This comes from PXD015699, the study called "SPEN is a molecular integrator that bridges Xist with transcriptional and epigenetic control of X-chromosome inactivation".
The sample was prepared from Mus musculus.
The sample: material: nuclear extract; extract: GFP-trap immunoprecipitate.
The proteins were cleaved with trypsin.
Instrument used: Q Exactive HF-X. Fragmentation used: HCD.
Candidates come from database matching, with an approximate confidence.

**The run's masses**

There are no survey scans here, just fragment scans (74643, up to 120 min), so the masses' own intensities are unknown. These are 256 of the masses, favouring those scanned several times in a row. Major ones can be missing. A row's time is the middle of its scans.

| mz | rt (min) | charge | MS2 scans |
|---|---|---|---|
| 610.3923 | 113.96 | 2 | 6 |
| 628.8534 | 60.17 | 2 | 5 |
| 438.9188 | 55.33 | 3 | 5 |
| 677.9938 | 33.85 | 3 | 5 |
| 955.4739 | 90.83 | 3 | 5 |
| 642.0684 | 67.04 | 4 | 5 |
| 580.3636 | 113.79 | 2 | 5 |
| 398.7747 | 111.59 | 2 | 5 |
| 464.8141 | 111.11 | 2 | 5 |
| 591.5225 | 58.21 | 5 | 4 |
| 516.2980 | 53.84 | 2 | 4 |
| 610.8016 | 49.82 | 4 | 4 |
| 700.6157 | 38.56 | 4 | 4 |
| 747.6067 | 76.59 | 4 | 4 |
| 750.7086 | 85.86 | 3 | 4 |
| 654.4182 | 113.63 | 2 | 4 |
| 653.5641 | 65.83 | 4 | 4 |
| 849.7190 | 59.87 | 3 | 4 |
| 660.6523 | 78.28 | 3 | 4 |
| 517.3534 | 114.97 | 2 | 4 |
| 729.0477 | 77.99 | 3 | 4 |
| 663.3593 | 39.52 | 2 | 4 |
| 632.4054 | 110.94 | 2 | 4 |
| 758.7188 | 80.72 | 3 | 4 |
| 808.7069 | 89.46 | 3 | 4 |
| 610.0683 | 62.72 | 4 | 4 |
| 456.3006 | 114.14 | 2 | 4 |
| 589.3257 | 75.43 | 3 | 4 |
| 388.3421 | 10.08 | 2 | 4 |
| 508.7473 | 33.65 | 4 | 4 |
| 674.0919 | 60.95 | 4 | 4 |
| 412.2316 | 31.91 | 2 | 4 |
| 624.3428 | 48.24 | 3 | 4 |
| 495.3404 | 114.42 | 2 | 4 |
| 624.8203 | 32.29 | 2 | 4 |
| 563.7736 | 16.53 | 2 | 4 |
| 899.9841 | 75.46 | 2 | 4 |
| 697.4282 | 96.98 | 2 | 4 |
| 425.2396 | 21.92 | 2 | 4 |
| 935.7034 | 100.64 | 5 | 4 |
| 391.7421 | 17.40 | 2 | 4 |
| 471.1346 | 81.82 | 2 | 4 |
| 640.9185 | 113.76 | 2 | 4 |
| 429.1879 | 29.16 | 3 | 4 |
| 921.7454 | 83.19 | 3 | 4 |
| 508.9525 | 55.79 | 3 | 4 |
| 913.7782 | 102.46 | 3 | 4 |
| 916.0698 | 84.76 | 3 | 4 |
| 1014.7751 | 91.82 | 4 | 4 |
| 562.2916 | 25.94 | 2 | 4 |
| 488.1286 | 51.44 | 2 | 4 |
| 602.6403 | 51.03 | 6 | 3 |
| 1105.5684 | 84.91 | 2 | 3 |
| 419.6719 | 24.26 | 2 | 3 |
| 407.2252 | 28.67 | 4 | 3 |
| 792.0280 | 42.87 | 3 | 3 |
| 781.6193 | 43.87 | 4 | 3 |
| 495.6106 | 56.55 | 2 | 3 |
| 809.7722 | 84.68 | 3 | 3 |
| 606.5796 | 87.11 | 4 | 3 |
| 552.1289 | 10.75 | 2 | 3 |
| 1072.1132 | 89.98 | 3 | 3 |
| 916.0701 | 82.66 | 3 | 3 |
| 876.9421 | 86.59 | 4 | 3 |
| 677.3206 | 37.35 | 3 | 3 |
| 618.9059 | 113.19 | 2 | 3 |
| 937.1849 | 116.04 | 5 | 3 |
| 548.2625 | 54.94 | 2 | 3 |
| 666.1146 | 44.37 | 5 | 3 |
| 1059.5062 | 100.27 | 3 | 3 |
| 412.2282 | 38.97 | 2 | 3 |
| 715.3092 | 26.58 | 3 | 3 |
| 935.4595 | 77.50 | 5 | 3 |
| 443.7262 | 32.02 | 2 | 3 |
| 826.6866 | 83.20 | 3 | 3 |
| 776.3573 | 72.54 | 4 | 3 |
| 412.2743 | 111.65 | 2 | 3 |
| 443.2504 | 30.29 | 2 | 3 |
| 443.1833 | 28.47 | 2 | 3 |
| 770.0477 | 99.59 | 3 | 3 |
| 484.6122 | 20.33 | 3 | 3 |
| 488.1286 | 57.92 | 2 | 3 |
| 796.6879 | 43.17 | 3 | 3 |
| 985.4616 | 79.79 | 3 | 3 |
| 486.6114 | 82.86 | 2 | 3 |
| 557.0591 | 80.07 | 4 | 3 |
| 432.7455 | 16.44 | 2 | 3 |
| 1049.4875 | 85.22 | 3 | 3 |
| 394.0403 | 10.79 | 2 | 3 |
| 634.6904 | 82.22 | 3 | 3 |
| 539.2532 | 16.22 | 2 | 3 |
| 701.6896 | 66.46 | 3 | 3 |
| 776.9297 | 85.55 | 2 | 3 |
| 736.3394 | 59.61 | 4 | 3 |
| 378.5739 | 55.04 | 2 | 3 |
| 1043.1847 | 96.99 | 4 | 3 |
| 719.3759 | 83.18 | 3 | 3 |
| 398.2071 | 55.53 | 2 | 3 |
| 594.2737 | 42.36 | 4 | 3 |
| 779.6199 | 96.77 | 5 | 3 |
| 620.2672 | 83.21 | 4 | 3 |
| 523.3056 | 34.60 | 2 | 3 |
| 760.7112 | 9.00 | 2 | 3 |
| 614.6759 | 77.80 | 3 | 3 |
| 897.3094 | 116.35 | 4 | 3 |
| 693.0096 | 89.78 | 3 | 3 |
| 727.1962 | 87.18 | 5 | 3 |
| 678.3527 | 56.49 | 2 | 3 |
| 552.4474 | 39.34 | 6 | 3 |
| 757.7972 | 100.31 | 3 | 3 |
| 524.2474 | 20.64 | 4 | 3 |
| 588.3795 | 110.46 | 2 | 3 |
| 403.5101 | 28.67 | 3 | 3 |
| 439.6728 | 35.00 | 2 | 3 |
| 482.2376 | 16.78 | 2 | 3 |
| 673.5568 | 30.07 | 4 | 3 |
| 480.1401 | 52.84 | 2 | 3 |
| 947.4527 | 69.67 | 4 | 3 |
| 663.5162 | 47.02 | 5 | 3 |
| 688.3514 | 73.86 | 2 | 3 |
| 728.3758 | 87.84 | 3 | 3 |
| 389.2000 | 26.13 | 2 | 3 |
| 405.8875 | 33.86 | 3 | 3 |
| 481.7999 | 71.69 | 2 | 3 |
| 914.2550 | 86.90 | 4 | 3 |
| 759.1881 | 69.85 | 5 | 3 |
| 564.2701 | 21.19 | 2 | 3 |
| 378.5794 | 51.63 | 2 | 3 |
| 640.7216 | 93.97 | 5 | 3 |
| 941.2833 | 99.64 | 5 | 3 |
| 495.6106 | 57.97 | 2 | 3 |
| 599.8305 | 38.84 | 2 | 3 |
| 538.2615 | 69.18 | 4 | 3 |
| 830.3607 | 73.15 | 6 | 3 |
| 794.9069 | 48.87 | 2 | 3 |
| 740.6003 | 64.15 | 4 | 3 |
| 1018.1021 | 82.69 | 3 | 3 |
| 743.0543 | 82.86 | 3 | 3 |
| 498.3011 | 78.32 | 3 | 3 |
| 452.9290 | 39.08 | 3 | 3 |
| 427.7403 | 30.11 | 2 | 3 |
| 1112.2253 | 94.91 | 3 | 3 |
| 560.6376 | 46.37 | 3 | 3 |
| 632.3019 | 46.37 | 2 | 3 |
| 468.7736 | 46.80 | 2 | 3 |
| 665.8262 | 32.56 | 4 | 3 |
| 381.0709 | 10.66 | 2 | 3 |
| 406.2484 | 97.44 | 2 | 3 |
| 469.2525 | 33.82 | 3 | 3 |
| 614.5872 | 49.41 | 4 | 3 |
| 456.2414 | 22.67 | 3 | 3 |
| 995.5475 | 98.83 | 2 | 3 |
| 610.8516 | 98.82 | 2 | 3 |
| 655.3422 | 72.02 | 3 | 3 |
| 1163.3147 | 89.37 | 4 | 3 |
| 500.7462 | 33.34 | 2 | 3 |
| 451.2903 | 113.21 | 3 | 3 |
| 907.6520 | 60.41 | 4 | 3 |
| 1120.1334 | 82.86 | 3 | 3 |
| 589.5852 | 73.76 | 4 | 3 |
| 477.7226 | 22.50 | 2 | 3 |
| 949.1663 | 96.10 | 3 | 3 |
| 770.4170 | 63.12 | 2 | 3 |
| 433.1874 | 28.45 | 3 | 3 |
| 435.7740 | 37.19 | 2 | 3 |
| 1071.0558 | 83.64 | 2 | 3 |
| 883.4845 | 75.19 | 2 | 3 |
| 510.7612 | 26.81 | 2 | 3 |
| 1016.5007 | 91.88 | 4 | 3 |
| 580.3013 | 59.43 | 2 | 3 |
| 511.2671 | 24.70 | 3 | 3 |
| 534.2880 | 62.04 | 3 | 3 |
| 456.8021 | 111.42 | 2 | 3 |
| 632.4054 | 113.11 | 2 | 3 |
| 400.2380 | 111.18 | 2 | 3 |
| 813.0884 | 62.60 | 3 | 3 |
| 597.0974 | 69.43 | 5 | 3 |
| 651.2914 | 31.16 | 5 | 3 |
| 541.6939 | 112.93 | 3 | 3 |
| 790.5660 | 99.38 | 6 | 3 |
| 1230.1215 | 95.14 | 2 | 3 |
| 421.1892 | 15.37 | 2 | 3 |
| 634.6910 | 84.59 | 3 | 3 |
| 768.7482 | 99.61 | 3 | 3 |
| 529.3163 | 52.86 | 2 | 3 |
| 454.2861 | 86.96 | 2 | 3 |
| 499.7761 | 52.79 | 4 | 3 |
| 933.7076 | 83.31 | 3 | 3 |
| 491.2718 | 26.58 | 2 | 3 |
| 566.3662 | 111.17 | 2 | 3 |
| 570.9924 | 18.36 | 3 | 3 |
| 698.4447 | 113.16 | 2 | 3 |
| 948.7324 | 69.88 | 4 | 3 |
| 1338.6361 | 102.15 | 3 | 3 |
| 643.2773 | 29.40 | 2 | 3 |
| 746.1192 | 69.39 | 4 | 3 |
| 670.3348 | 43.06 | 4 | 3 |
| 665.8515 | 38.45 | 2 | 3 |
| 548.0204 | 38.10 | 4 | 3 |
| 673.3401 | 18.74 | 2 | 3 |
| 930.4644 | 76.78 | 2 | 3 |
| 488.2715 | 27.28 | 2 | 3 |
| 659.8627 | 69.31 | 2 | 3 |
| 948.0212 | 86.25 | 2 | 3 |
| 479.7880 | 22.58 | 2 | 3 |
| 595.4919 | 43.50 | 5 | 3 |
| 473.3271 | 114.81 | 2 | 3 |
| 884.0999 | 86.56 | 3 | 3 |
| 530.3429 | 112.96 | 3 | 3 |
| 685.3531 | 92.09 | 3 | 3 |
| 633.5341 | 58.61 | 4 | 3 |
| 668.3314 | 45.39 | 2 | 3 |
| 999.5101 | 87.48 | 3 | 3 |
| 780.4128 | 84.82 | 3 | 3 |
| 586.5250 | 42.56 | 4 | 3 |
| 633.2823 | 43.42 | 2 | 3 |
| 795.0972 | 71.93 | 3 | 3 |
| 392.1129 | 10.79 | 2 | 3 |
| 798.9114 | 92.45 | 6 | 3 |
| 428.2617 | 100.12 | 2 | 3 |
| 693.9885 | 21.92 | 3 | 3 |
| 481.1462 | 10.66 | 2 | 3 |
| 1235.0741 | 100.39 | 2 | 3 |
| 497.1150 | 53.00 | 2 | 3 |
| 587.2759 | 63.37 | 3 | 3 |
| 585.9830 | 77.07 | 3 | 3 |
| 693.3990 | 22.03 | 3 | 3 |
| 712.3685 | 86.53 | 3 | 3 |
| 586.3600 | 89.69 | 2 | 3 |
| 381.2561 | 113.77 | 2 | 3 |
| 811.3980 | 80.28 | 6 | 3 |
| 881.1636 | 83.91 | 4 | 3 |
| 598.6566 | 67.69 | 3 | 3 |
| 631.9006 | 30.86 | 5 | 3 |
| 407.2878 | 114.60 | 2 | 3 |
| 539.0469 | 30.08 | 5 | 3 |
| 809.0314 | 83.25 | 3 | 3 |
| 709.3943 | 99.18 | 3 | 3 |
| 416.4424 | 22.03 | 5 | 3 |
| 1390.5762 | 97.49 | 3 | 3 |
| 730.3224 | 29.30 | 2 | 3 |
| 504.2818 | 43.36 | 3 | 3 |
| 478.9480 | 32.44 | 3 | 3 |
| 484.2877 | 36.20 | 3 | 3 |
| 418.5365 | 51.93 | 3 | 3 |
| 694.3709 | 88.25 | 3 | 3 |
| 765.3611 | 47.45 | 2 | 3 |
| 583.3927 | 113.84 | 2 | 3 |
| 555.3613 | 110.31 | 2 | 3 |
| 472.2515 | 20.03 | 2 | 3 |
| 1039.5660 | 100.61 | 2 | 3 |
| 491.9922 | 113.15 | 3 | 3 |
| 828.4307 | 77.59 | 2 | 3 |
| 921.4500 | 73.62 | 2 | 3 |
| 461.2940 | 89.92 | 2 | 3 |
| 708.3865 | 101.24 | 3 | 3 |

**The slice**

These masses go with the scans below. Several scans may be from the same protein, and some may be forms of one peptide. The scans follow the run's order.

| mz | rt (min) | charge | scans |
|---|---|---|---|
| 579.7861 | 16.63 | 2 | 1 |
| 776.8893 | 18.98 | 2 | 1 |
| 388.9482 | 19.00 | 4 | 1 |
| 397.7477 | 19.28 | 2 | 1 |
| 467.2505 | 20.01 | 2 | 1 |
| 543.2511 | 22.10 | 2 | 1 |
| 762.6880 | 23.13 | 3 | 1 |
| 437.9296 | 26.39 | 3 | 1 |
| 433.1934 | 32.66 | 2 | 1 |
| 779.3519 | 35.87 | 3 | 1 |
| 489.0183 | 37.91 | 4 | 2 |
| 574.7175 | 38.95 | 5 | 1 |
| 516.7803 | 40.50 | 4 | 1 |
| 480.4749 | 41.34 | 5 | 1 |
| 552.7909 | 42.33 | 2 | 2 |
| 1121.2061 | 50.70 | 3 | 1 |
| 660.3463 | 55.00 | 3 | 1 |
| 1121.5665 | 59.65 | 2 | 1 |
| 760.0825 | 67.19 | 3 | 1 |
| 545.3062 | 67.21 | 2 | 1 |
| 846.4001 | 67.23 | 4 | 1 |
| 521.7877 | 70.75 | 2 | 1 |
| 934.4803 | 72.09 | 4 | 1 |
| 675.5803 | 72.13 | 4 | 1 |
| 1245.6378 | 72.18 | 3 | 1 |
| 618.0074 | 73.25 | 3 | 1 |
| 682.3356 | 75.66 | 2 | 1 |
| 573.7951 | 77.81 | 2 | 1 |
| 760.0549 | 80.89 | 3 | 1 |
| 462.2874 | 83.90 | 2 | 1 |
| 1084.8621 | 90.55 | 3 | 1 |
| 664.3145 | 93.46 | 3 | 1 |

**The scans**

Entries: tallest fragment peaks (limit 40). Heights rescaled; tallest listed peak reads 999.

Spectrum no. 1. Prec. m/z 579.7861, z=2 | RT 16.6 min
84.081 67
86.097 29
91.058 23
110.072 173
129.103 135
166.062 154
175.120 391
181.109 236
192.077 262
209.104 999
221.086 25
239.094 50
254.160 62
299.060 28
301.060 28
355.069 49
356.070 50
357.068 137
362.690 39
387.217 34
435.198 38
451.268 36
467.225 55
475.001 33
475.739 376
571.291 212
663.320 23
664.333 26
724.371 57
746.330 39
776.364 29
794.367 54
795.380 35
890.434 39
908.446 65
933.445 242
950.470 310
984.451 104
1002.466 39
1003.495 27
Labelled peaks: 175.120 [y(1) +R] | 467.225 [y(3) +YE] | 724.371 [y(5) +TR] | 362.690 [y(5)^2] | 950.470 [y(7) +PE] | 475.739 [y(7)^2] | 209.104 [b(2) +AH] | 435.198 [b(4) +PE] | 984.451 [b(8)] | 933.445 [y(7)-17] | 181.109 [a(2)] | 110.072 [Imm-H]
Leading candidate: AHPETRYER (95%)
Protein: Tight junction protein 2 (Tjp2, Q9Z0U1)

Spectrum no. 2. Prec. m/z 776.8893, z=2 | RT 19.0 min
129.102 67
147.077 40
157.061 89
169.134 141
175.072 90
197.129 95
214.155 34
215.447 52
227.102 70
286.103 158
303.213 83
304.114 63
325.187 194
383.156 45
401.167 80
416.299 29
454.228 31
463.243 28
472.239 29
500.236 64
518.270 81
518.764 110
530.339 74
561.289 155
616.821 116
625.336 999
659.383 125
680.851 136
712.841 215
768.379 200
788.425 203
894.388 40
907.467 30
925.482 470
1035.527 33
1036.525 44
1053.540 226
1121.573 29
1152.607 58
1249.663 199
Labelled peaks: 303.213 [y(2) +RK] | 416.299 [y(3) +I] | 530.339 [y(4) +N] | 659.383 [y(5) +E] | 788.425 [y(6) +E] | 925.482 [y(7) +H] | 463.243 [y(7)^2] | 1053.540 [y(8) +Q] | 1152.607 [y(9) +V] | 1249.663 [y(10) +P] | 625.336 [y(10)^2] | 175.072 [b(2) +SS] | 304.114 [b(3) +E] | 401.167 [b(4) +P] | 500.236 [b(5) +V] | 894.388 [b(8) +QHE] | 129.102 [y(1)-18] | 907.467 [y(7)-18] | 1035.527 [y(8)-18] | 1036.525 [y(8)-17] | 518.270 [y(8)-18^2] | 518.764 [y(8)-17^2] | 616.821 [y(10)-17^2] | 680.851 [y(11)-18^2] | 157.061 [b(2)-18] | 286.103 [b(3)-18] | 383.156 [b(4)-18] | 147.077 [a(2)] | 472.239 [a(5)] | 768.379 [precursor-17^2] | 169.134 [PV-28 internal] | 197.129 [PV internal] | 227.102 [EP internal] | 325.187 [PVQ internal] | 454.228 [EPVQ internal]
Leading candidate: SSEPVQHEENIRK (99%)
Protein: Tight junction protein 2 (Tjp2, Q9Z0U1)

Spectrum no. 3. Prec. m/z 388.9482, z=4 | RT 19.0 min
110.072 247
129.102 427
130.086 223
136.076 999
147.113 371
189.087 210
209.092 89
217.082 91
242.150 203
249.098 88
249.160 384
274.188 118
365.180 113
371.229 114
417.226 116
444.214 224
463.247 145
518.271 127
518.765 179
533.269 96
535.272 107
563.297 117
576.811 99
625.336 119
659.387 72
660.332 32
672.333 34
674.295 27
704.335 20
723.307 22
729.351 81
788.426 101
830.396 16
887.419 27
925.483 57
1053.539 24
Same neutral mass as scan 2, in a different charge state and at about the same time. The peaks in common include that scan's y(5), y(6), y(7), y(7)^2, y(8) and y(10)^2.
Labelled peaks: 147.113 [y(1) +K] | 659.387 [y(5)] | 788.426 [y(6) +E] | 925.483 [y(7) +H] | 463.247 [y(7)^2] | 1053.539 [y(8) +Q] | 576.811 [y(9)^2 +V] | 625.336 [y(10)^2 +P] | 417.226 [y(10)^3] | 129.102 [y(1)-18] | 130.086 [y(1)-17] | 518.271 [y(8)-18^2] | 518.765 [y(8)-17^2] | 110.072 [Imm-H]
Leading candidate: SSEPVQHEENIRK (99%)
Protein: Tight junction protein 2 (Tjp2, Q9Z0U1)
Probable second peptide in the scan: YIGTGHADTTK (3+), giving 535.272 [y(5)] | 672.333 [y(6)] | 729.351 [y(7)] | 830.396 [y(8)] | 887.419 [y(9)]

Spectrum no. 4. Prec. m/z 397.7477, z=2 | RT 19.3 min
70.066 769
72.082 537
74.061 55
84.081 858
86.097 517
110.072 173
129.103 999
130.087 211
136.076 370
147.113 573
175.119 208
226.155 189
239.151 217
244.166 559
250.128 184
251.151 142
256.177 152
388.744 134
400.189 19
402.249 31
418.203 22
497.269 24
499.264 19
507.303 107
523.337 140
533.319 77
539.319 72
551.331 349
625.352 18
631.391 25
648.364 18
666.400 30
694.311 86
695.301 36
Labelled peaks: 147.113 [y(1) +K] | 244.166 [y(2) +P] | 539.319 [y(5) +PPT] | 256.177 [b(2) +VR] | 551.331 [b(5) +PPT] | 129.103 [y(1)-18] | 130.087 [y(1)-17] | 226.155 [y(2)-18] | 239.151 [b(2)-17] | 533.319 [b(5)-18] | 523.337 [a(5)] | 388.744 [precursor-18^2] | 70.066 [Imm-P] | 72.082 [Imm-V] | 74.061 [Imm-T] | 84.081 [Imm-K-17]
Leading candidate: VRPPTPK (85%)
Protein: Kinesin-like protein KIF18B (Kif18b, Q6PFD6)

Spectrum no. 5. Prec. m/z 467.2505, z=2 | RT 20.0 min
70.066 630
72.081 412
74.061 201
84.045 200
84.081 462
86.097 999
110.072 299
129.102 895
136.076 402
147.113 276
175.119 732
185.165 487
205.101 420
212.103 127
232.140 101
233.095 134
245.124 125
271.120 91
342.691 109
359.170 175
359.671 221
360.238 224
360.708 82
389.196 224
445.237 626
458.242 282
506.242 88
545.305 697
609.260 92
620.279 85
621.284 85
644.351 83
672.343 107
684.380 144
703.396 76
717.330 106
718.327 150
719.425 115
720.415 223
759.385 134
Labelled peaks: 175.119 [y(1) +R] | 545.305 [y(5)] | 233.095 [b(2) +TM] | 389.196 [b(3) +R] | 672.343 [b(6) +PSV] | 759.385 [b(7) +S] | 245.124 [y(2)-17] | 684.380 [y(6)-17] | 342.691 [y(6)-17^2] | 74.061 [a(1)] | 205.101 [a(2)] | 644.351 [a(6)] | 458.242 [precursor-18^2] | 70.066 [Imm-P] | 72.081 [Imm-V]
Leading candidate: TMRPSVSR (95%)
Protein: Kinesin-like protein KIF18B (Kif18b, Q6PFD6)

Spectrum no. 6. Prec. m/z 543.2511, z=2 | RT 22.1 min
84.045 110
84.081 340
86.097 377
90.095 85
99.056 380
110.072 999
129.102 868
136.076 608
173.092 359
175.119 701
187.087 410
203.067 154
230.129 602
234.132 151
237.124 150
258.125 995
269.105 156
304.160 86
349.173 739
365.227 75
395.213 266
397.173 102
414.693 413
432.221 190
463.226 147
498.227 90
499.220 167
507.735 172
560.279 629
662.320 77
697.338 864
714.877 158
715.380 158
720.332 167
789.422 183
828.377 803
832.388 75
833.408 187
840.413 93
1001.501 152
Labelled peaks: 175.119 [y(1) +R] | 304.160 [y(2) +E] | 432.221 [y(3) +Q] | 560.279 [y(4) +Q] | 697.338 [y(5) +H] | 349.173 [y(5)^2] | 828.377 [y(6) +M] | 414.693 [y(6)^2] | 507.735 [y(7)^2 +W] | 258.125 [b(2) +AW] | 499.220 [y(7)-17^2] | 230.129 [a(2)] | 269.105 [MH internal] | 84.045 [Imm-E-18] | 110.072 [Imm-H]
Leading candidate: AWMHQQER (99%)
Protein: Nuclear exosome regulator NRDE2 (Nrde2, Q80XC6)

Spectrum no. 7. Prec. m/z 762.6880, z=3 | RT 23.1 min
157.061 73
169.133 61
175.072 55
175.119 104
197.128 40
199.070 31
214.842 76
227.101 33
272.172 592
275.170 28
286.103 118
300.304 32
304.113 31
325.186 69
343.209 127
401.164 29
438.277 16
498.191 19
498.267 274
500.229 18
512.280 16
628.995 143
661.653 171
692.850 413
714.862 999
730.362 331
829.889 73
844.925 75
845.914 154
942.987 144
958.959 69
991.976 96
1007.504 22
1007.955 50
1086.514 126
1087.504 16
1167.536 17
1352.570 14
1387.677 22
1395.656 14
Relative to scan 2, the neutral mass is about 733.28 Da heavier. Shared peaks include scan 2's b(2), b(3), b(4) and b(5). Moved by the same mass, divided by the ion's charge: scan 2's y(7)^2 to 829.889 (y(13)^2 here), y(10)^2 to 991.976 (y(16)^2 here).
Labelled peaks: 175.119 [y(1) +R] | 272.172 [y(2) +P] | 498.267 [y(4) +PE] | 829.889 [y(13)^2] | 991.976 [y(16)^2 +PVQ] | 661.653 [y(16)^3] | 175.072 [b(2) +SS] | 304.113 [b(3) +E] | 401.164 [b(4) +P] | 500.229 [b(5) +V] | 1007.955 [b(17)^2] | 844.925 [y(14)-98^2] | 942.987 [y(16)-98^2] | 157.061 [b(2)-18] | 286.103 [b(3)-18] | 845.914 [b(15)-98^2] | 958.959 [b(17)-98^2] | 169.133 [PV-28 internal] | 197.128 [PV internal] | 227.101 [EP internal] | 325.186 [PVQ internal]
Leading candidate: SSEPVQHEENIRKSS[+79.9663]PEPR (75%); alternatively SSEPVQHEENIRKS[+79.9663]SPEPR (10%)
Protein: Tight junction protein 2 (Tjp2, Q9Z0U1)

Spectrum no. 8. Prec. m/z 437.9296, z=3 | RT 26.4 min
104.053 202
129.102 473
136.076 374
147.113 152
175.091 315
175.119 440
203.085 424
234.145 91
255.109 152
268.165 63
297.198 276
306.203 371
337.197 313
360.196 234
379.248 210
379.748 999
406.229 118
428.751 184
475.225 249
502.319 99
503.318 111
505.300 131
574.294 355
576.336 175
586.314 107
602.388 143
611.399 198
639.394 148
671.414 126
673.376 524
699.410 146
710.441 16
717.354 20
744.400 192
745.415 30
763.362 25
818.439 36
Labelled peaks: 147.113 [y(1) +K] | 234.145 [y(2) +S] | 406.229 [y(4) +TA] | 505.300 [y(5) +V] | 576.336 [y(6) +A] | 337.197 [y(7)^2 +P] | 639.394 [b(6)] | 129.102 [y(1)-18] | 611.399 [a(6)] | 268.165 [PAV internal]
Leading candidate: GRKPSLPAVTASK (99%)
Protein: Kinesin-like protein KIF18B (Kif18b, Q6PFD6)

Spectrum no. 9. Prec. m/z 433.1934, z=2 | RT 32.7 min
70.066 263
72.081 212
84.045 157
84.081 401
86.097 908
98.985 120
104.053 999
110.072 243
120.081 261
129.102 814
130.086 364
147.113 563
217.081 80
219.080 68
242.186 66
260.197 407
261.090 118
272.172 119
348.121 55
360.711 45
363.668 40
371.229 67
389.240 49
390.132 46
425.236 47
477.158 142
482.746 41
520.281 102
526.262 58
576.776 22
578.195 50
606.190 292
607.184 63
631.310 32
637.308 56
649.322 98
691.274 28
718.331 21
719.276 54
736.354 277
Labelled peaks: 147.113 [y(1) +K] | 260.197 [y(2) +L] | 389.240 [y(3) +E] | 520.281 [y(4) +M] | 649.322 [y(5) +E] | 606.190 [b(5)] | 719.276 [b(6) +L] | 129.102 [y(1)-18] | 130.086 [y(1)-17] | 242.186 [y(2)-18] | 371.229 [y(3)-18] | 631.310 [y(5)-18] | 578.195 [a(5)] | 691.274 [a(6)] | 261.090 [EM internal] | 390.132 [EME internal] | 84.045 [Imm-E-18] | 84.081 [Imm-K-17] | 86.097 [Imm-L/I] | 104.053 [Imm-M]
Leading candidate: M[+15.9949]S[-18.0106]EMELK (85%); alternatively M[+15.9949]SE[-18.0106]MELK (5%)
Protein: Protein PRRC2C (Prrc2c, Q3TLH4)

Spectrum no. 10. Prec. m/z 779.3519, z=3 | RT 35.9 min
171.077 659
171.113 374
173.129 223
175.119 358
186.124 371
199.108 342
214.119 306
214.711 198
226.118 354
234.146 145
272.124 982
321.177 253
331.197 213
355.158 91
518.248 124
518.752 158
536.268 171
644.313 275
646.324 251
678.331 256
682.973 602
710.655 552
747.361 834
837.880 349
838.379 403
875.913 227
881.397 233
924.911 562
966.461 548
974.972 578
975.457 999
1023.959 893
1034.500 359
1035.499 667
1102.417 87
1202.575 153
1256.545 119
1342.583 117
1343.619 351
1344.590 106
Labelled peaks: 234.146 [y(2) +SK] | 321.177 [y(3) +S] | 536.268 [y(5) +SQ] | 747.361 [y(7) +PN] | 837.880 [y(15)^2] | 881.397 [y(16)^2 +S] | 924.911 [y(17)^2 +S] | 1023.959 [y(19)^2 +PT] | 682.973 [y(19)^3] | 974.972 [y(19)-98^2] | 171.077 [b(2)-18] | 272.124 [b(3)-18] | 171.113 [TP-28 internal] | 199.108 [TP internal] | 838.379 [y(15)^2+i]
Leading candidate: STTPTSSPFRATSTS[+79.9663]PNSQSSK (55%); alternatively STTPTSSPFRATS[+79.9663]TSPNSQSSK (20%); alternatively STTPTSSPFRATST[+79.9663]SPNSQSSK (5%); alternatively STTPTSSPFRAT[+79.9663]STSPNSQSSK (5%)
Protein: Protein PRRC2C (Prrc2c, Q3TLH4)

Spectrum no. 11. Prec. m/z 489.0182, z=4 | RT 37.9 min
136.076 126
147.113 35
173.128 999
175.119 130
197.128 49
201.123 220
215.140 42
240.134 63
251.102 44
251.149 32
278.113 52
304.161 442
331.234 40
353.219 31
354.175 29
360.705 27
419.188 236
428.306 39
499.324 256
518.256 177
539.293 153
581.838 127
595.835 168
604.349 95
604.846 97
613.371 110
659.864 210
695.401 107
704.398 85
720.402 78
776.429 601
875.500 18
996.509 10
Labelled peaks: 175.119 [y(1) +R] | 304.161 [y(2) +E] | 419.188 [y(3) +D] | 518.256 [y(4) +V] | 604.846 [b(10)^2] | 539.293 [b(9)-18^2] | 595.835 [b(10)-18^2] | 659.864 [b(11)-18^2] | 215.140 [a(2)]
Leading candidate: ELESQRRPVIQVVDER (90%)
Protein: Kinesin-like protein KIF18B (Kif18b, Q6PFD6)

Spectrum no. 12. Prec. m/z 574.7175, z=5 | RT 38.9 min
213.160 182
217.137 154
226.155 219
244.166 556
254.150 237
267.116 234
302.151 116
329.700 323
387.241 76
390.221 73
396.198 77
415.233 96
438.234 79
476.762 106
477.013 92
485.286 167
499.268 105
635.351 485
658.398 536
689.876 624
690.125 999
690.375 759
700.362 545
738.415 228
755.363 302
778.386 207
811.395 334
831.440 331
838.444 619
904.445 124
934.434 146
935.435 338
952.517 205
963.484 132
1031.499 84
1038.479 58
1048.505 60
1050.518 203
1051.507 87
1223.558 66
Labelled peaks: 244.166 [y(2) +PK] | 658.398 [y(6)] | 329.700 [y(6)^2] | 952.517 [y(16)^2] | 635.351 [y(16)^3] | 499.268 [b(4)] | 838.444 [b(7) +PLE] | 226.155 [y(2)-18] | 302.151 [PGF internal] | 415.233 [PGFL internal]
Leading candidate: IDNRPLEKPYIREEDKSKPGFLPK (60%)
Protein: Protein PRRC2C (Prrc2c, Q3TLH4), if the peptide is right

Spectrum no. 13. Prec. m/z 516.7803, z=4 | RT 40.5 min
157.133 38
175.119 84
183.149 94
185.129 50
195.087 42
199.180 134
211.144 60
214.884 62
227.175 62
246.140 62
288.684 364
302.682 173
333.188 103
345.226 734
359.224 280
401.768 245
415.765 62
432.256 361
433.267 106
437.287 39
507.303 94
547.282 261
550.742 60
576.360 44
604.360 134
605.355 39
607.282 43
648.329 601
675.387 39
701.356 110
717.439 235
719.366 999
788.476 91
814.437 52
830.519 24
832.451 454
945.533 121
Labelled peaks: 507.303 [y(4)] | 604.360 [y(5) +P] | 302.682 [y(5)^2] | 717.439 [y(6) +L] | 359.224 [y(6)^2] | 830.519 [y(7) +L] | 415.765 [y(7)^2]
Leading candidate: MLPGRAHPPCSSLLPFGRK (60%)
Protein: Uncharacterized protein (Pygo2, Q3V4A4), if the peptide is right
Probable second peptide in the scan: HGKAPILIATDVASR (3+), giving 175.119 [y(1)] | 195.087 [b(2)] | 333.188 [y(3)] | 432.256 [y(4)] | 547.282 [y(5)] | 648.329 [y(6)] | 719.366 [y(7)] | 832.451 [y(8)] | 945.533 [y(9)]

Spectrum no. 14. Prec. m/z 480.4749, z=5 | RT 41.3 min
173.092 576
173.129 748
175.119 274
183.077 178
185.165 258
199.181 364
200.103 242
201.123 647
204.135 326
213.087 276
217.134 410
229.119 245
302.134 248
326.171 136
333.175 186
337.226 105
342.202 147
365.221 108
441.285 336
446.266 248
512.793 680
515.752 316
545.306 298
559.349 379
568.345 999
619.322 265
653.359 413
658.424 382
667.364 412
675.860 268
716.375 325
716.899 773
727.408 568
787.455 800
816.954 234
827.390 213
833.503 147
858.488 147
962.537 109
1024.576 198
Labelled peaks: 204.135 [y(2) +GK] | 568.345 [y(6)] | 833.503 [y(8) +HK] | 962.537 [y(9) +E] | 667.364 [y(12)^2 +ENK] | 716.899 [y(13)^2 +V] | 816.954 [y(15)^2 +SL] | 200.103 [b(2) +AQ] | 441.285 [b(4) +KL] | 653.359 [b(6) +PD] | 183.077 [b(2)-17] | 326.171 [LPD internal] | 342.202 [LVE internal] | 365.221 [PGPI internal]
Leading candidate: AQKLPDLSLVENKEHKPGPIGK (90%)
Protein: Protein PRRC2C (Prrc2c, Q3TLH4)

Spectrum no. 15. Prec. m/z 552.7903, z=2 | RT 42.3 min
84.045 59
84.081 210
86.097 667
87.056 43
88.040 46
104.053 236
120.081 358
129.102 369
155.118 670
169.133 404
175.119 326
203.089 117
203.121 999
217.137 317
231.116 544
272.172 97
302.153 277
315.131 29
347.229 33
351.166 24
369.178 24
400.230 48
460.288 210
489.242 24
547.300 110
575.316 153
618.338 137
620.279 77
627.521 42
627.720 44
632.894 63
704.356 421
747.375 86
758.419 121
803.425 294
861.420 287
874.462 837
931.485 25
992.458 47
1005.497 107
Labelled peaks: 175.119 [y(1) +R] | 460.288 [y(4) +SVV] | 575.316 [y(5) +D] | 704.356 [y(6) +E] | 803.425 [y(7) +V] | 874.462 [y(8) +A] | 1005.497 [y(9) +M] | 231.116 [b(2) +VM] | 302.153 [b(3) +A] | 203.121 [a(2)] | 84.045 [Imm-E-18] | 88.040 [Imm-D] | 104.053 [Imm-M]
Leading candidate: VMAVEDSVVR (99%)
Protein: Kinesin-like protein KIF18B (Kif18b, Q6PFD6)

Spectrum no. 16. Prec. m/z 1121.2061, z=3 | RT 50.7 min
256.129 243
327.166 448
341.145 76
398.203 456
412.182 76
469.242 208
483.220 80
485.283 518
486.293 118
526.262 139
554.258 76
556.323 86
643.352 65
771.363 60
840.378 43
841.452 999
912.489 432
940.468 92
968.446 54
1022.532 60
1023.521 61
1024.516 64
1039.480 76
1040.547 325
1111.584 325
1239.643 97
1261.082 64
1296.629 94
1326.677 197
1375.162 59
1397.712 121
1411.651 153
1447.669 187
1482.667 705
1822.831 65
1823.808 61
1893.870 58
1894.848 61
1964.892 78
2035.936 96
Labelled peaks: 485.283 [y(5)] | 556.323 [y(6) +A] | 643.352 [y(7) +S] | 841.452 [y(9) +PT] | 912.489 [y(10) +A] | 1040.547 [y(11) +Q] | 1111.584 [y(12) +A] | 1239.643 [y(13) +Q] | 1326.677 [y(14) +S] | 1397.712 [y(15) +A] | 940.468 [y(21)^2] | 1375.162 [y(29)^2] | 256.129 [b(3) +[+42.0106]-AAA] | 327.166 [b(4) +A] | 398.203 [b(5) +A] | 469.242 [b(6) +A] | 526.262 [b(7) +G] | 771.363 [b(10) +SGT] | 1024.516 [b(12) +PR] | 1411.651 [b(15) +EEE] | 1822.831 [b(20)] | 1893.870 [b(21) +A] | 1964.892 [b(22) +A] | 2035.936 [b(23) +A] | 1261.082 [b(28)^2] | 1022.532 [y(11)-18] | 1023.521 [y(11)-17] | 341.145 [PGGE internal] | 412.182 [PGGEA internal] | 483.220 [PGGEAA internal]
Leading candidate: [+42.0106]-AAAAAAGSGTPREEEAPGGEAAASQAQAPTSAPGGVR (99%)
Protein: DNA polymerase epsilon subunit 4 (Pole4, Q9CQ36)

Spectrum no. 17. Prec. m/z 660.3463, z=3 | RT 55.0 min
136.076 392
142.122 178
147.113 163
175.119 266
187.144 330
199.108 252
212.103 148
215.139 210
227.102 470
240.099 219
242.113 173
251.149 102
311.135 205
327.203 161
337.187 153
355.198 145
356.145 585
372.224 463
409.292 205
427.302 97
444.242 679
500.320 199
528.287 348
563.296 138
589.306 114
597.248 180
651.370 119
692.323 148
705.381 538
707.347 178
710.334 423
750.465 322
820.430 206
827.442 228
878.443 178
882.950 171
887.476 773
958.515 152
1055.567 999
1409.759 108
Labelled peaks: 175.119 [y(1) +R] | 563.296 [y(4) +EMK] | 887.476 [y(7) +PNL] | 444.242 [y(7)^2] | 958.515 [y(8) +A] | 1055.567 [y(9) +P] | 528.287 [y(9)^2] | 1409.759 [y(13)] | 705.381 [y(13)^2] | 882.950 [y(16)^2 +PEE] | 215.139 [b(2) +LT] | 187.144 [a(2)] | 199.108 [TP internal] | 212.103 [PN internal] | 227.102 [PE internal] | 242.113 [PGS internal] | 355.198 [PGSL internal] | 356.145 [PEE internal] | 597.248 [PEEPGS internal]
Leading candidate: LTPEEPGSLPAPNLEMKR (90%)
Protein: Kinesin-like protein KIF18B (Kif18b, Q6PFD6)

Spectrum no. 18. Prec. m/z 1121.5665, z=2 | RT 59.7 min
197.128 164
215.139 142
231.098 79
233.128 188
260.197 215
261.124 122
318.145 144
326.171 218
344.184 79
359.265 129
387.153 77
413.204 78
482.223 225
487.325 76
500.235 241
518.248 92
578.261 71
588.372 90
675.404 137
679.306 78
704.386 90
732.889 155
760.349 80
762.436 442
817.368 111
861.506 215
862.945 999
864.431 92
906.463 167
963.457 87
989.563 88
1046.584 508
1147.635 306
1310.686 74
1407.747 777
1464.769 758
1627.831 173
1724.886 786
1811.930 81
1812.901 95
Labelled peaks: 260.197 [y(2) +LK] | 359.265 [y(3) +V] | 487.325 [y(4) +Q] | 588.372 [y(5) +T] | 675.404 [y(6) +S] | 762.436 [y(7) +S] | 861.506 [y(8) +V] | 989.563 [y(9) +Q] | 1046.584 [y(10) +G] | 1147.635 [y(11) +T] | 1310.686 [y(12) +Y] | 1407.747 [y(13) +P] | 1464.769 [y(14) +G] | 732.889 [y(14)^2] | 1627.831 [y(15) +Y] | 1724.886 [y(16) +P] | 862.945 [y(16)^2] | 1811.930 [y(17) +S] | 906.463 [y(17)^2] | 215.139 [b(2) +LT] | 344.184 [b(3) +E] | 518.248 [b(5) +SS] | 197.128 [b(2)-18] | 326.171 [b(3)-18] | 413.204 [b(4)-18] | 500.235 [b(5)-18] | 760.349 [b(7)-18] | 817.368 [b(8)-18] | 231.098 [TE internal] | 233.128 [PY-28 internal] | 261.124 [PY internal] | 318.145 [PYG internal] | 578.261 [PYGPY internal] | 679.306 [PYGPYT internal]
Leading candidate: LTESSPYGPYTGQVSSTQVLK (99%)
Protein: Nuclear exosome regulator NRDE2 (Nrde2, Q80XC6)

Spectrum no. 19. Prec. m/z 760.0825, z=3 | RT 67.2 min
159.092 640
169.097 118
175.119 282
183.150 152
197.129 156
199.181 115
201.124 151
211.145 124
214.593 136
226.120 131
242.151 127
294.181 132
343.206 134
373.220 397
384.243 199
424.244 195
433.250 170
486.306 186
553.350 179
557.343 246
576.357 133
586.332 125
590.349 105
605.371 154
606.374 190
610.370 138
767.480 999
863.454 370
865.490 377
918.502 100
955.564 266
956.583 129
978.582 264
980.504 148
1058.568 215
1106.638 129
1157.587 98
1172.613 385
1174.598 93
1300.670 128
Labelled peaks: 175.119 [y(1) +R] | 373.220 [y(3) +PT] | 486.306 [y(4) +L] | 557.343 [y(5) +A] | 767.480 [y(7) +PL] | 384.243 [y(7)^2] | 955.564 [y(9) +ST] | 1058.568 [y(10) +C] | 1172.613 [y(11) +N] | 1300.670 [y(12) +Q] | 863.454 [y(17)^2] | 343.206 [b(3) +SRV] | 553.350 [b(5) +PL] | 610.370 [b(6) +G] | 865.490 [b(9) +PSA] | 433.250 [b(9)^2] | 978.582 [b(10) +L] | 1106.638 [b(11) +Q] | 424.244 [b(9)-18^2] | 183.150 [PL-28 internal] | 197.129 [VP internal] | 211.145 [PL internal] | 242.151 [LQ internal]
Leading candidate: SRVPLGPSALQNCSTPLALPTR (99%)
Protein: Kinesin-like protein KIF18B (Kif18b, Q6PFD6)

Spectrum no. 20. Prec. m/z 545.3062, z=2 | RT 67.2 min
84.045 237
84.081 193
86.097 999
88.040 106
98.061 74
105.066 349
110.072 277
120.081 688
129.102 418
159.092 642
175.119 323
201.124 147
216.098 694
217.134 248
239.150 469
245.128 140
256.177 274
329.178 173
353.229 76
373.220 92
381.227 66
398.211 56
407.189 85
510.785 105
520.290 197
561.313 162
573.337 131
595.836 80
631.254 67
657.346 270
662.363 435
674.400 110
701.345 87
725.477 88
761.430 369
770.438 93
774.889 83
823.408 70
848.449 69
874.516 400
Labelled peaks: 175.119 [y(1) +R] | 561.313 [y(4) +SWL] | 674.400 [y(5) +L] | 761.430 [y(6) +S] | 874.516 [y(7) +L] | 216.098 [b(2) +SQ] | 201.124 [LS internal] | 84.045 [Imm-Q-17] | 86.097 [Imm-L/I] | 159.092 [Imm-W]
Leading candidate: SQLSLSWLR (99%)
Protein: Nuclear exosome regulator NRDE2 (Nrde2, Q80XC6)

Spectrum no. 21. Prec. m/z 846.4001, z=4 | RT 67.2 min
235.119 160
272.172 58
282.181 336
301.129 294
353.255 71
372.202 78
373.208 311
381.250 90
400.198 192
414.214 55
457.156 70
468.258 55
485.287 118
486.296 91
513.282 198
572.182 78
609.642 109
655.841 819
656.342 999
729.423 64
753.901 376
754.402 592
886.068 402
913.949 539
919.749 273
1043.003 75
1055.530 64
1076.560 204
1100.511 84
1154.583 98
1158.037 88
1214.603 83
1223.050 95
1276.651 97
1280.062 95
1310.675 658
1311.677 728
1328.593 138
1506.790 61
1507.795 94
Labelled peaks: 272.172 [y(2) +PR] | 486.296 [y(4) +TL] | 729.423 [y(6) +DK] | 913.949 [y(15)^2] | 609.642 [y(15)^3] | 1043.003 [y(17)^2 +EE] | 1100.511 [y(18)^2 +D] | 1158.037 [y(19)^2 +D] | 1280.062 [y(21)^2 +DE] | 1328.593 [y(22)^2 +P] | 886.068 [y(22)^3] | 919.749 [y(23)^3 +T] | 301.129 [b(3) +GGW] | 400.198 [b(4) +V] | 513.282 [b(5) +L] | 372.202 [a(4)] | 485.287 [a(5)] | 457.156 [PDED internal] | 572.182 [PDEDD internal]
Leading candidate: GGWVLITPDEDDEEPEEEDQEIKDKTLPR (90%)
Protein: Nuclear exosome regulator NRDE2 (Nrde2, Q80XC6)
Probable second peptide in the scan: ALPVPHFDTINLPEK (2+), giving 282.181 [b(3)] | 373.208 [y(3)] | 381.250 [b(4)] | 1076.560 [y(9)] | 1310.675 [y(11)] | 1506.790 [y(13)]

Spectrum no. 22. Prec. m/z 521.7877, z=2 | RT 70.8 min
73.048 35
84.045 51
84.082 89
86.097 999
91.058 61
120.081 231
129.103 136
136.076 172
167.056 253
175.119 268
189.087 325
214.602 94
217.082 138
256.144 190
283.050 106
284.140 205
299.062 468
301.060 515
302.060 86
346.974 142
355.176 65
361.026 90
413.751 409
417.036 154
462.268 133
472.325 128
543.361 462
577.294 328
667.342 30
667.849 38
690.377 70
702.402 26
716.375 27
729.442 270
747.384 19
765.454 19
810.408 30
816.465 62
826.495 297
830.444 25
Labelled peaks: 175.119 [y(1) +R] | 472.325 [y(4) +ALL] | 543.361 [y(5) +A] | 729.442 [y(6) +W] | 826.495 [y(7) +P] | 413.751 [y(7)^2] | 217.082 [b(2) +SE] | 189.087 [a(2)] | 256.144 [PW-28 internal] | 284.140 [PW internal] | 355.176 [PWA internal] | 84.045 [Imm-E-18] | 86.097 [Imm-L/I]
Leading candidate: SEPWAALLR (99%)
Protein: Fanconi anemia core complex-associated protein 20 (Faap20, Q3UN58)

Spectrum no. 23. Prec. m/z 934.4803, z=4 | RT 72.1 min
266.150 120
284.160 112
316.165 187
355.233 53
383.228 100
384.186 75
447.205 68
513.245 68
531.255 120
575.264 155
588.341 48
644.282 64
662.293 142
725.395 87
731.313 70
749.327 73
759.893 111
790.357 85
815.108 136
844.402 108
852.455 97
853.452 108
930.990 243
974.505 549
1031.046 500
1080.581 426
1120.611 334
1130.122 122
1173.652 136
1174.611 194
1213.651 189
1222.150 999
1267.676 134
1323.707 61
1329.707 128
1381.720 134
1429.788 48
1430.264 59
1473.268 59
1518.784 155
Labelled peaks: 588.341 [y(5)] | 725.395 [y(6) +H] | 853.452 [y(7) +Q] | 1120.611 [y(10) +PAV] | 1267.676 [y(11) +F] | 1381.720 [y(12) +N] | 1518.784 [y(13) +H] | 759.893 [y(13)^2] | 930.990 [y(17)^2] | 974.505 [y(18)^2 +S] | 1031.046 [y(19)^2 +L] | 1080.581 [y(20)^2 +V] | 1130.122 [y(21)^2 +V] | 1222.150 [y(23)^2 +PS] | 815.108 [y(23)^3] | 1329.707 [y(25)^2 +SQ] | 1473.268 [y(28)^2 +SSL] | 384.186 [b(4)] | 531.255 [b(5) +F] | 662.293 [b(6) +M] | 790.357 [b(7) +Q] | 1213.651 [y(23)-17^2] | 513.245 [b(5)-18] | 644.282 [b(6)-18] | 266.150 [PSV-18 internal] | 284.160 [PSV internal] | 316.165 [PAF internal] | 383.228 [PSVV internal] | 447.205 [PAFM internal] | 575.264 [PAFMQ internal]
Leading candidate: SQPAFMQSSLSQPSVVLSGTAIHNFPAVQHQELAK (99%)
Protein: Protein PRRC2C (Prrc2c, Q3TLH4)

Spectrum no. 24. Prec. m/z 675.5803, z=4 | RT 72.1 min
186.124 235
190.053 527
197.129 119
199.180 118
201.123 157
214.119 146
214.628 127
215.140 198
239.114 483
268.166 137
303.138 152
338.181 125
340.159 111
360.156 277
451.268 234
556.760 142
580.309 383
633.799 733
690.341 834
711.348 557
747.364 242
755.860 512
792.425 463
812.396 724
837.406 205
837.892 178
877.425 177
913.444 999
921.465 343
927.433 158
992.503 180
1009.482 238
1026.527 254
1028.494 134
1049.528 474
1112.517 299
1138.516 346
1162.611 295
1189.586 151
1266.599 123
Labelled peaks: 338.181 [y(2) +YR] | 451.268 [y(3) +L] | 580.309 [y(4) +E] | 711.348 [y(5) +M] | 812.396 [y(6) +T] | 913.444 [y(7) +T] | 1026.527 [y(8) +L] | 1189.586 [y(9) +Y] | 239.114 [b(2) +TH] | 340.159 [b(3) +T] | 1112.517 [b(10)] | 556.760 [b(10)^2] | 1266.599 [b(12) +PG] | 633.799 [b(12)^2] | 690.341 [b(13)^2 +I] | 755.860 [b(14)^2 +M] | 197.129 [LT-18 internal] | 215.140 [LT internal] | 268.166 [PGI internal]
Leading candidate: THTMLGREGEPGIMYLTTMELYR (99%)
Protein: Kinesin-like protein KIF18B (Kif18b, Q6PFD6)

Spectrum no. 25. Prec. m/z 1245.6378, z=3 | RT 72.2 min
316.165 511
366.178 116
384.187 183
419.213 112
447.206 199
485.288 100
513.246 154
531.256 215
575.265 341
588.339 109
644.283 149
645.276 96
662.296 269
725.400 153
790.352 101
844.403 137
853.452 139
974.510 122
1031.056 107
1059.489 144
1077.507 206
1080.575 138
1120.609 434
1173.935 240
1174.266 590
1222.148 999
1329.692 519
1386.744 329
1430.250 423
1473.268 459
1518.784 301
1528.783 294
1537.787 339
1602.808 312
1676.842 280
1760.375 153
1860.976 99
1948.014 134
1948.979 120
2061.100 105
The same neutral mass as scan 23, in a different charge state and at about the same time. Shared peaks include scan 23's y(10), y(13), y(18)^2, y(19)^2, y(20)^2, y(23)^2, y(25)^2 and y(28)^2.
Labelled peaks: 588.339 [y(5)] | 725.400 [y(6) +H] | 853.452 [y(7) +Q] | 1120.609 [y(10) +PAV] | 1518.784 [y(13) +HNF] | 1860.976 [y(17)] | 1948.014 [y(18) +S] | 974.510 [y(18)^2] | 2061.100 [y(19) +L] | 1031.056 [y(19)^2] | 1080.575 [y(20)^2 +V] | 1222.148 [y(23)^2 +PSV] | 1329.692 [y(25)^2 +SQ] | 1473.268 [y(28)^2 +SSL] | 1602.808 [y(30)^2 +MQ] | 1760.375 [y(33)^2 +PAF] | 1173.935 [y(33)^3] | 384.187 [b(4)] | 531.256 [b(5) +F] | 662.296 [b(6) +M] | 790.352 [b(7) +Q] | 1077.507 [b(10) +SSL] | 1528.783 [y(29)-17^2] | 366.178 [b(4)-18] | 513.246 [b(5)-18] | 644.283 [b(6)-18] | 645.276 [b(6)-17] | 1059.489 [b(10)-18] | 316.165 [PAF internal] | 447.206 [PAFM internal] | 575.265 [PAFMQ internal] | 1174.266 [y(33)^3+i]
Leading candidate: SQPAFMQSSLSQPSVVLSGTAIHNFPAVQHQELAK (90%)
Protein: Protein PRRC2C (Prrc2c, Q3TLH4)

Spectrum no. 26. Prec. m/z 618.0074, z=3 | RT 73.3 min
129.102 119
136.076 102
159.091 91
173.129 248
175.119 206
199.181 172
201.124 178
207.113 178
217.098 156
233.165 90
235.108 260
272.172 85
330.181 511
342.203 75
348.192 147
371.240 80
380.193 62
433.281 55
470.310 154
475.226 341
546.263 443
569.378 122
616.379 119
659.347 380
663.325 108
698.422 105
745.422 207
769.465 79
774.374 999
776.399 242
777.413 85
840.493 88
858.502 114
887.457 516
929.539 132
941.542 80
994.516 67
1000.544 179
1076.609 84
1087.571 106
Labelled peaks: 175.119 [y(1) +R] | 616.379 [y(5)] | 745.422 [y(6) +E] | 858.502 [y(7) +I] | 929.539 [y(8) +A] | 1076.609 [y(9) +F] | 380.193 [b(3) +HLE] | 663.325 [b(5) +PW] | 994.516 [b(8) +LFA] | 840.493 [y(7)-18] | 159.091 [Imm-W]
Leading candidate: HLEPWLFAIEAEKLR (99%)
Protein: Nuclear exosome regulator NRDE2 (Nrde2, Q80XC6)
Probable second peptide in the scan: FSLIDLAGNER (2+), giving 235.108 [b(2)] | 348.192 [b(3)] | 475.226 [y(4)] | 546.263 [y(5)] | 659.347 [y(6)] | 774.374 [y(7)] | 887.457 [y(8)] | 1000.544 [y(9)] | 1087.571 [y(10)]

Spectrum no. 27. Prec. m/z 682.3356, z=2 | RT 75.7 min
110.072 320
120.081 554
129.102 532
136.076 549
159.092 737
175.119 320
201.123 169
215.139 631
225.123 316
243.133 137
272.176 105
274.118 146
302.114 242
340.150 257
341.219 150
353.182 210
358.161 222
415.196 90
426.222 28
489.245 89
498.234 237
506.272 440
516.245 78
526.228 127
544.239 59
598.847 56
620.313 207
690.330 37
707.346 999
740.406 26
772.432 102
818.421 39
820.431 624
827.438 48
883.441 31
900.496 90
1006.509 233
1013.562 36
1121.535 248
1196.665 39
Labelled peaks: 175.119 [y(1) +R] | 506.272 [y(4) +PSF] | 620.313 [y(5) +N] | 707.346 [y(6) +S] | 820.431 [y(7) +L] | 1006.509 [y(8) +W] | 1121.535 [y(9) +D] | 243.133 [b(2) +EL] | 358.161 [b(3) +D] | 544.239 [b(4) +W] | 489.245 [y(4)-17] | 225.123 [b(2)-18] | 340.150 [b(3)-18] | 526.228 [b(4)-18] | 215.139 [a(2)] | 516.245 [a(4)] | 201.123 [LS internal] | 274.118 [DW-28 internal] | 302.114 [DW internal] | 415.196 [LDW internal] | 120.081 [Imm-F] | 159.092 [Imm-W]
Leading candidate: ELDWLSNPSFR (99%)
Protein: Nuclear exosome regulator NRDE2 (Nrde2, Q80XC6)

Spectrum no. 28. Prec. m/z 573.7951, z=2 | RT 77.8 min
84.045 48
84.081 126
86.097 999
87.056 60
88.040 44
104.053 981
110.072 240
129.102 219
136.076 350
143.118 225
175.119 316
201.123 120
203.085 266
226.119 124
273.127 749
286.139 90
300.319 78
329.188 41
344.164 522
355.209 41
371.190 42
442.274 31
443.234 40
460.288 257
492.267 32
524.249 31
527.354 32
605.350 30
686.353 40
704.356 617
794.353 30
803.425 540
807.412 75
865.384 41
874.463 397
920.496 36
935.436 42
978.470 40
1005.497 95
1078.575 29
Compared with scan 15, the neutral mass is about 42.01 Da heavier. Recurring here: scan 15's y(1), y(4), y(6), y(7), y(8) and y(9). Shifted by that mass: that scan's b(2) to 273.127, b(3) to 344.164.
Labelled peaks: 175.119 [y(1) +R] | 460.288 [y(4) +SVV] | 704.356 [y(6) +ED] | 803.425 [y(7) +V] | 874.463 [y(8) +A] | 1005.497 [y(9) +M] | 273.127 [b(2) +[+42.0106]-VM] | 344.164 [b(3) +A] | 443.234 [b(4) +V] | 442.274 [y(4)-18] | 686.353 [y(6)-18] | 203.085 [MA internal] | 84.045 [Imm-E-18] | 88.040 [Imm-D] | 104.053 [Imm-M]
Leading candidate: [+42.0106]-VMAVEDSVVR (99%)
Protein: Kinesin-like protein KIF18B (Kif18b, Q6PFD6)
Probable second peptide in the scan: VADALANAAGHLDDLPGALSALSDLHAHK (5+), giving 286.139 [b(3)] | 355.209 [y(3)] | 492.267 [y(4)] | 605.350 [y(5)] | 807.412 [y(7)] | 920.496 [y(8)]

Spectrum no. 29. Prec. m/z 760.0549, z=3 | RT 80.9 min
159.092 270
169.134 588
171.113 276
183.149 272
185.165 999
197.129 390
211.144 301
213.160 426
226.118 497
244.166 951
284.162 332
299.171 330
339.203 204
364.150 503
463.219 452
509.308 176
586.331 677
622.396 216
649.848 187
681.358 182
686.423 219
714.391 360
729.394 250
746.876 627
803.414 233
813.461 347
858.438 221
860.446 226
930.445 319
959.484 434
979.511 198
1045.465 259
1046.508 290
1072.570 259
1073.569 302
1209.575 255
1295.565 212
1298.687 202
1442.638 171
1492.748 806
Labelled peaks: 930.445 [y(8)] | 1045.465 [y(9) +D] | 1295.565 [y(11) +SY] | 1442.638 [y(12) +F] | 171.113 [b(2) +AV]
Leading candidate: AVPVSIVGIFSYDGAQDQFHK (90%)
Protein: Selenocysteine insertion sequence-binding protein 2 (Secisbp2, Q3U1C4)

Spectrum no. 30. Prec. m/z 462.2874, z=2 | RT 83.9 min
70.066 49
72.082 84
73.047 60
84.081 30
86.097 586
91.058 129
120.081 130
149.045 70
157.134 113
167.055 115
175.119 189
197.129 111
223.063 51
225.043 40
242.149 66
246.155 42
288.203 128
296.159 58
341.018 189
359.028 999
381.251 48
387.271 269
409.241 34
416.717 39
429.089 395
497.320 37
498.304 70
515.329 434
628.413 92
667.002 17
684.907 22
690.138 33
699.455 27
Labelled peaks: 175.119 [y(1) +R] | 288.203 [y(2) +L] | 387.271 [y(3) +V] | 515.329 [y(4) +Q] | 628.413 [y(5) +L] | 699.455 [y(6) +A] | 296.159 [b(3) +[-17.0265]-QLA] | 409.241 [b(4) +L] | 497.320 [y(4)-18] | 498.304 [y(4)-17] | 197.129 [a(2)] | 381.251 [a(4)] | 242.149 [LQ internal] | 72.082 [Imm-V] | 86.097 [Imm-L/I]
Leading candidate: [-17.0265]-QLALQVLR (99%)
Protein: Kinesin-like protein KIF18B (Kif18b, Q6PFD6)

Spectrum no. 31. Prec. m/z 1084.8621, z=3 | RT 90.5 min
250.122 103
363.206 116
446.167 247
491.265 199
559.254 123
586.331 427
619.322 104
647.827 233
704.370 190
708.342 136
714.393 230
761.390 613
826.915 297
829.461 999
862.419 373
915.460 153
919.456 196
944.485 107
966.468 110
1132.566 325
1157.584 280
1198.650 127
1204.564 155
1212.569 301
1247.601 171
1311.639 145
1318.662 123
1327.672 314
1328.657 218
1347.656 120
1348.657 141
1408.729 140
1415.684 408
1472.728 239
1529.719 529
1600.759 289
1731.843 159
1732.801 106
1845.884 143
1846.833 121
Labelled peaks: 250.122 [y(2) +CK] | 363.206 [y(3) +I] | 491.265 [y(4) +Q] | 619.322 [y(5) +Q] | 829.461 [y(7) +PL] | 944.485 [y(8) +D] | 1132.566 [y(10) +TS] | 1247.601 [y(11) +D] | 1415.684 [y(13) +PA] | 708.342 [y(13)^2] | 1529.719 [y(15) +GG] | 1600.759 [y(16) +A] | 1347.656 [y(25)^2] | 446.167 [b(4)] | 559.254 [b(5) +L] | 915.460 [b(8) +KDI] | 1157.584 [b(10) +IE] | 647.827 [b(11)^2 +H] | 704.370 [b(12)^2 +L] | 761.390 [b(13)^2 +N] | 826.915 [b(14)^2 +M] | 862.419 [b(15)^2 +A] | 919.456 [b(17)^2 +GG] | 1212.569 [b(23)^2]
Leading candidate: MAQDLKDIIEHLNMAGGPADTSDPLQQICK (99%)
Protein: Nuclear pore glycoprotein p62 (Nup62, Q63850)

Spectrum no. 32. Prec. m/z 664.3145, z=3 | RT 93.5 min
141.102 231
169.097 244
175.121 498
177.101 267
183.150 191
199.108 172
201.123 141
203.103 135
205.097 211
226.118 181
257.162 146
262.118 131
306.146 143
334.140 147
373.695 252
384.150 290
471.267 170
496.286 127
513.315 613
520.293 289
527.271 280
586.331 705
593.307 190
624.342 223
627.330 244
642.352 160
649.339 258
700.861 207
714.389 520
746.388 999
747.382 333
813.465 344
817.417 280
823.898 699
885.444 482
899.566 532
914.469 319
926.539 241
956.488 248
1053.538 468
Labelled peaks: 624.342 [y(6)] | 885.444 [y(9) +GGF] | 956.488 [y(10) +A] | 1053.538 [y(11) +P] | 527.271 [y(11)^2] | 334.140 [b(3) +[+42.0106]-SGF] | 201.123 [y(2)-17] | 306.146 [a(3)]
Leading candidate: [+42.0106]-SGFNFGGTGAPAGGFTFGTAK (90%)
Protein: Nuclear pore glycoprotein p62 (Nup62, Q63850)

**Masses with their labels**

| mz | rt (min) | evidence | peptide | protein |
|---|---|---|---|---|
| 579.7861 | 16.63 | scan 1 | AHPETRYER | Tjp2 |
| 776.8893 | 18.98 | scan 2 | SSEPVQHEENIRK | Tjp2 |
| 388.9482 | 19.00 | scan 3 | SSEPVQHEENIRK | Tjp2 |
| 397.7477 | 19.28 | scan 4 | VRPPTPK | Kif18b |
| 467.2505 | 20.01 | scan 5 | TMRPSVSR | Kif18b |
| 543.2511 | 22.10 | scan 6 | AWMHQQER | Nrde2 |
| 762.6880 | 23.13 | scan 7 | SSEPVQHEENIRKSS[+79.9663]PEPR (site uncertain) | Tjp2 |
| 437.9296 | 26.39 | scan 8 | GRKPSLPAVTASK | Kif18b |
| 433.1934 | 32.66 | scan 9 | M[+15.9949]S[-18.0106]EMELK (site uncertain) | Prrc2c |
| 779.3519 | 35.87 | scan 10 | STTPTSSPFRATSTS[+79.9663]PNSQSSK (site uncertain) | Prrc2c |
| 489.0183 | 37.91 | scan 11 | ELESQRRPVIQVVDER | Kif18b |
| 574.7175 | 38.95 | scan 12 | IDNRPLEKPYIREEDKSKPGFLPK (uncertain) | Prrc2c, if the peptide is right |
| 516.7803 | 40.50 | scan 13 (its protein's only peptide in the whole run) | MLPGRAHPPCSSLLPFGRK (uncertain) | Pygo2, if the peptide is right (rests on one peptide) |
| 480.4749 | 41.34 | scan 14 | AQKLPDLSLVENKEHKPGPIGK | Prrc2c |
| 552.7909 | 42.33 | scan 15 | VMAVEDSVVR | Kif18b |
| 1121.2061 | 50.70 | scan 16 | [+42.0106]-AAAAAAGSGTPREEEAPGGEAAASQAQAPTSAPGGVR | Pole4 |
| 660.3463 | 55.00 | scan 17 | LTPEEPGSLPAPNLEMKR | Kif18b |
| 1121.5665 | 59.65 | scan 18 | LTESSPYGPYTGQVSSTQVLK | Nrde2 |
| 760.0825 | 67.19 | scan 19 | SRVPLGPSALQNCSTPLALPTR | Kif18b |
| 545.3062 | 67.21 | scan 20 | SQLSLSWLR | Nrde2 |
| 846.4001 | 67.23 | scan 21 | GGWVLITPDEDDEEPEEEDQEIKDKTLPR | Nrde2 |
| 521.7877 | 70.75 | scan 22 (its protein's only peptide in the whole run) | SEPWAALLR | Faap20 (rests on one peptide) |
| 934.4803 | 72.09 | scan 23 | SQPAFMQSSLSQPSVVLSGTAIHNFPAVQHQELAK | Prrc2c |
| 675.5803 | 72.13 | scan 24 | THTMLGREGEPGIMYLTTMELYR | Kif18b |
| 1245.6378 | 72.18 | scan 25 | SQPAFMQSSLSQPSVVLSGTAIHNFPAVQHQELAK | Prrc2c |
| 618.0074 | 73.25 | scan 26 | HLEPWLFAIEAEKLR | Nrde2 |
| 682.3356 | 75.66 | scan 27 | ELDWLSNPSFR | Nrde2 |
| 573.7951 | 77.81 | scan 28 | [+42.0106]-VMAVEDSVVR | Kif18b |
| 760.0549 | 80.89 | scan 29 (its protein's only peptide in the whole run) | AVPVSIVGIFSYDGAQDQFHK | Secisbp2 (rests on one peptide) |
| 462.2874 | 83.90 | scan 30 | [-17.0265]-QLALQVLR | Kif18b |
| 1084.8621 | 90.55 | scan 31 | MAQDLKDIIEHLNMAGGPADTSDPLQQICK | Nup62 |
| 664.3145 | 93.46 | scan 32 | [+42.0106]-SGFNFGGTGAPAGGFTFGTAK | Nup62 |

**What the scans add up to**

- Scans 1, 2, 3 and 7: 3 peptides of Tight junction protein 2 (Tjp2, Q9Z0U1). These scans cover residues 246-254 and 934-952 of its 1167 residues.
- Scans 4, 5, 8, 11, 15, 17, 19, 24, 28 and 30: 9 peptides of Kinesin-like protein KIF18B (Kif18b, Q6PFD6). These scans cover residues 2-11, 16-38, 118-140, 510-517, 627-644, 692-713, 763-775 and 779-786 of its 834 residues.
- Scans 6, 18, 20, 21, 26 and 27: 6 peptides of Nuclear exosome regulator NRDE2 (Nrde2, Q80XC6). These scans cover residues 22-32, 549-585, 739-747, 861-881 and 1038-1052 of its 1172 residues.
- Scans 9, 10, 14, 23 and 25: 4 peptides of Protein PRRC2C (Prrc2c, Q3TLH4). These scans cover residues 2050-2071, 2421-2455, 2607-2613 and 2632-2653 of its 2846 residues. Scan 12 may belong here too.
- Scans 31 and 32: 2 peptides of Nuclear pore glycoprotein p62 (Nup62, Q63850). These scans cover residues 2-22 and 451-480 of its 526 residues.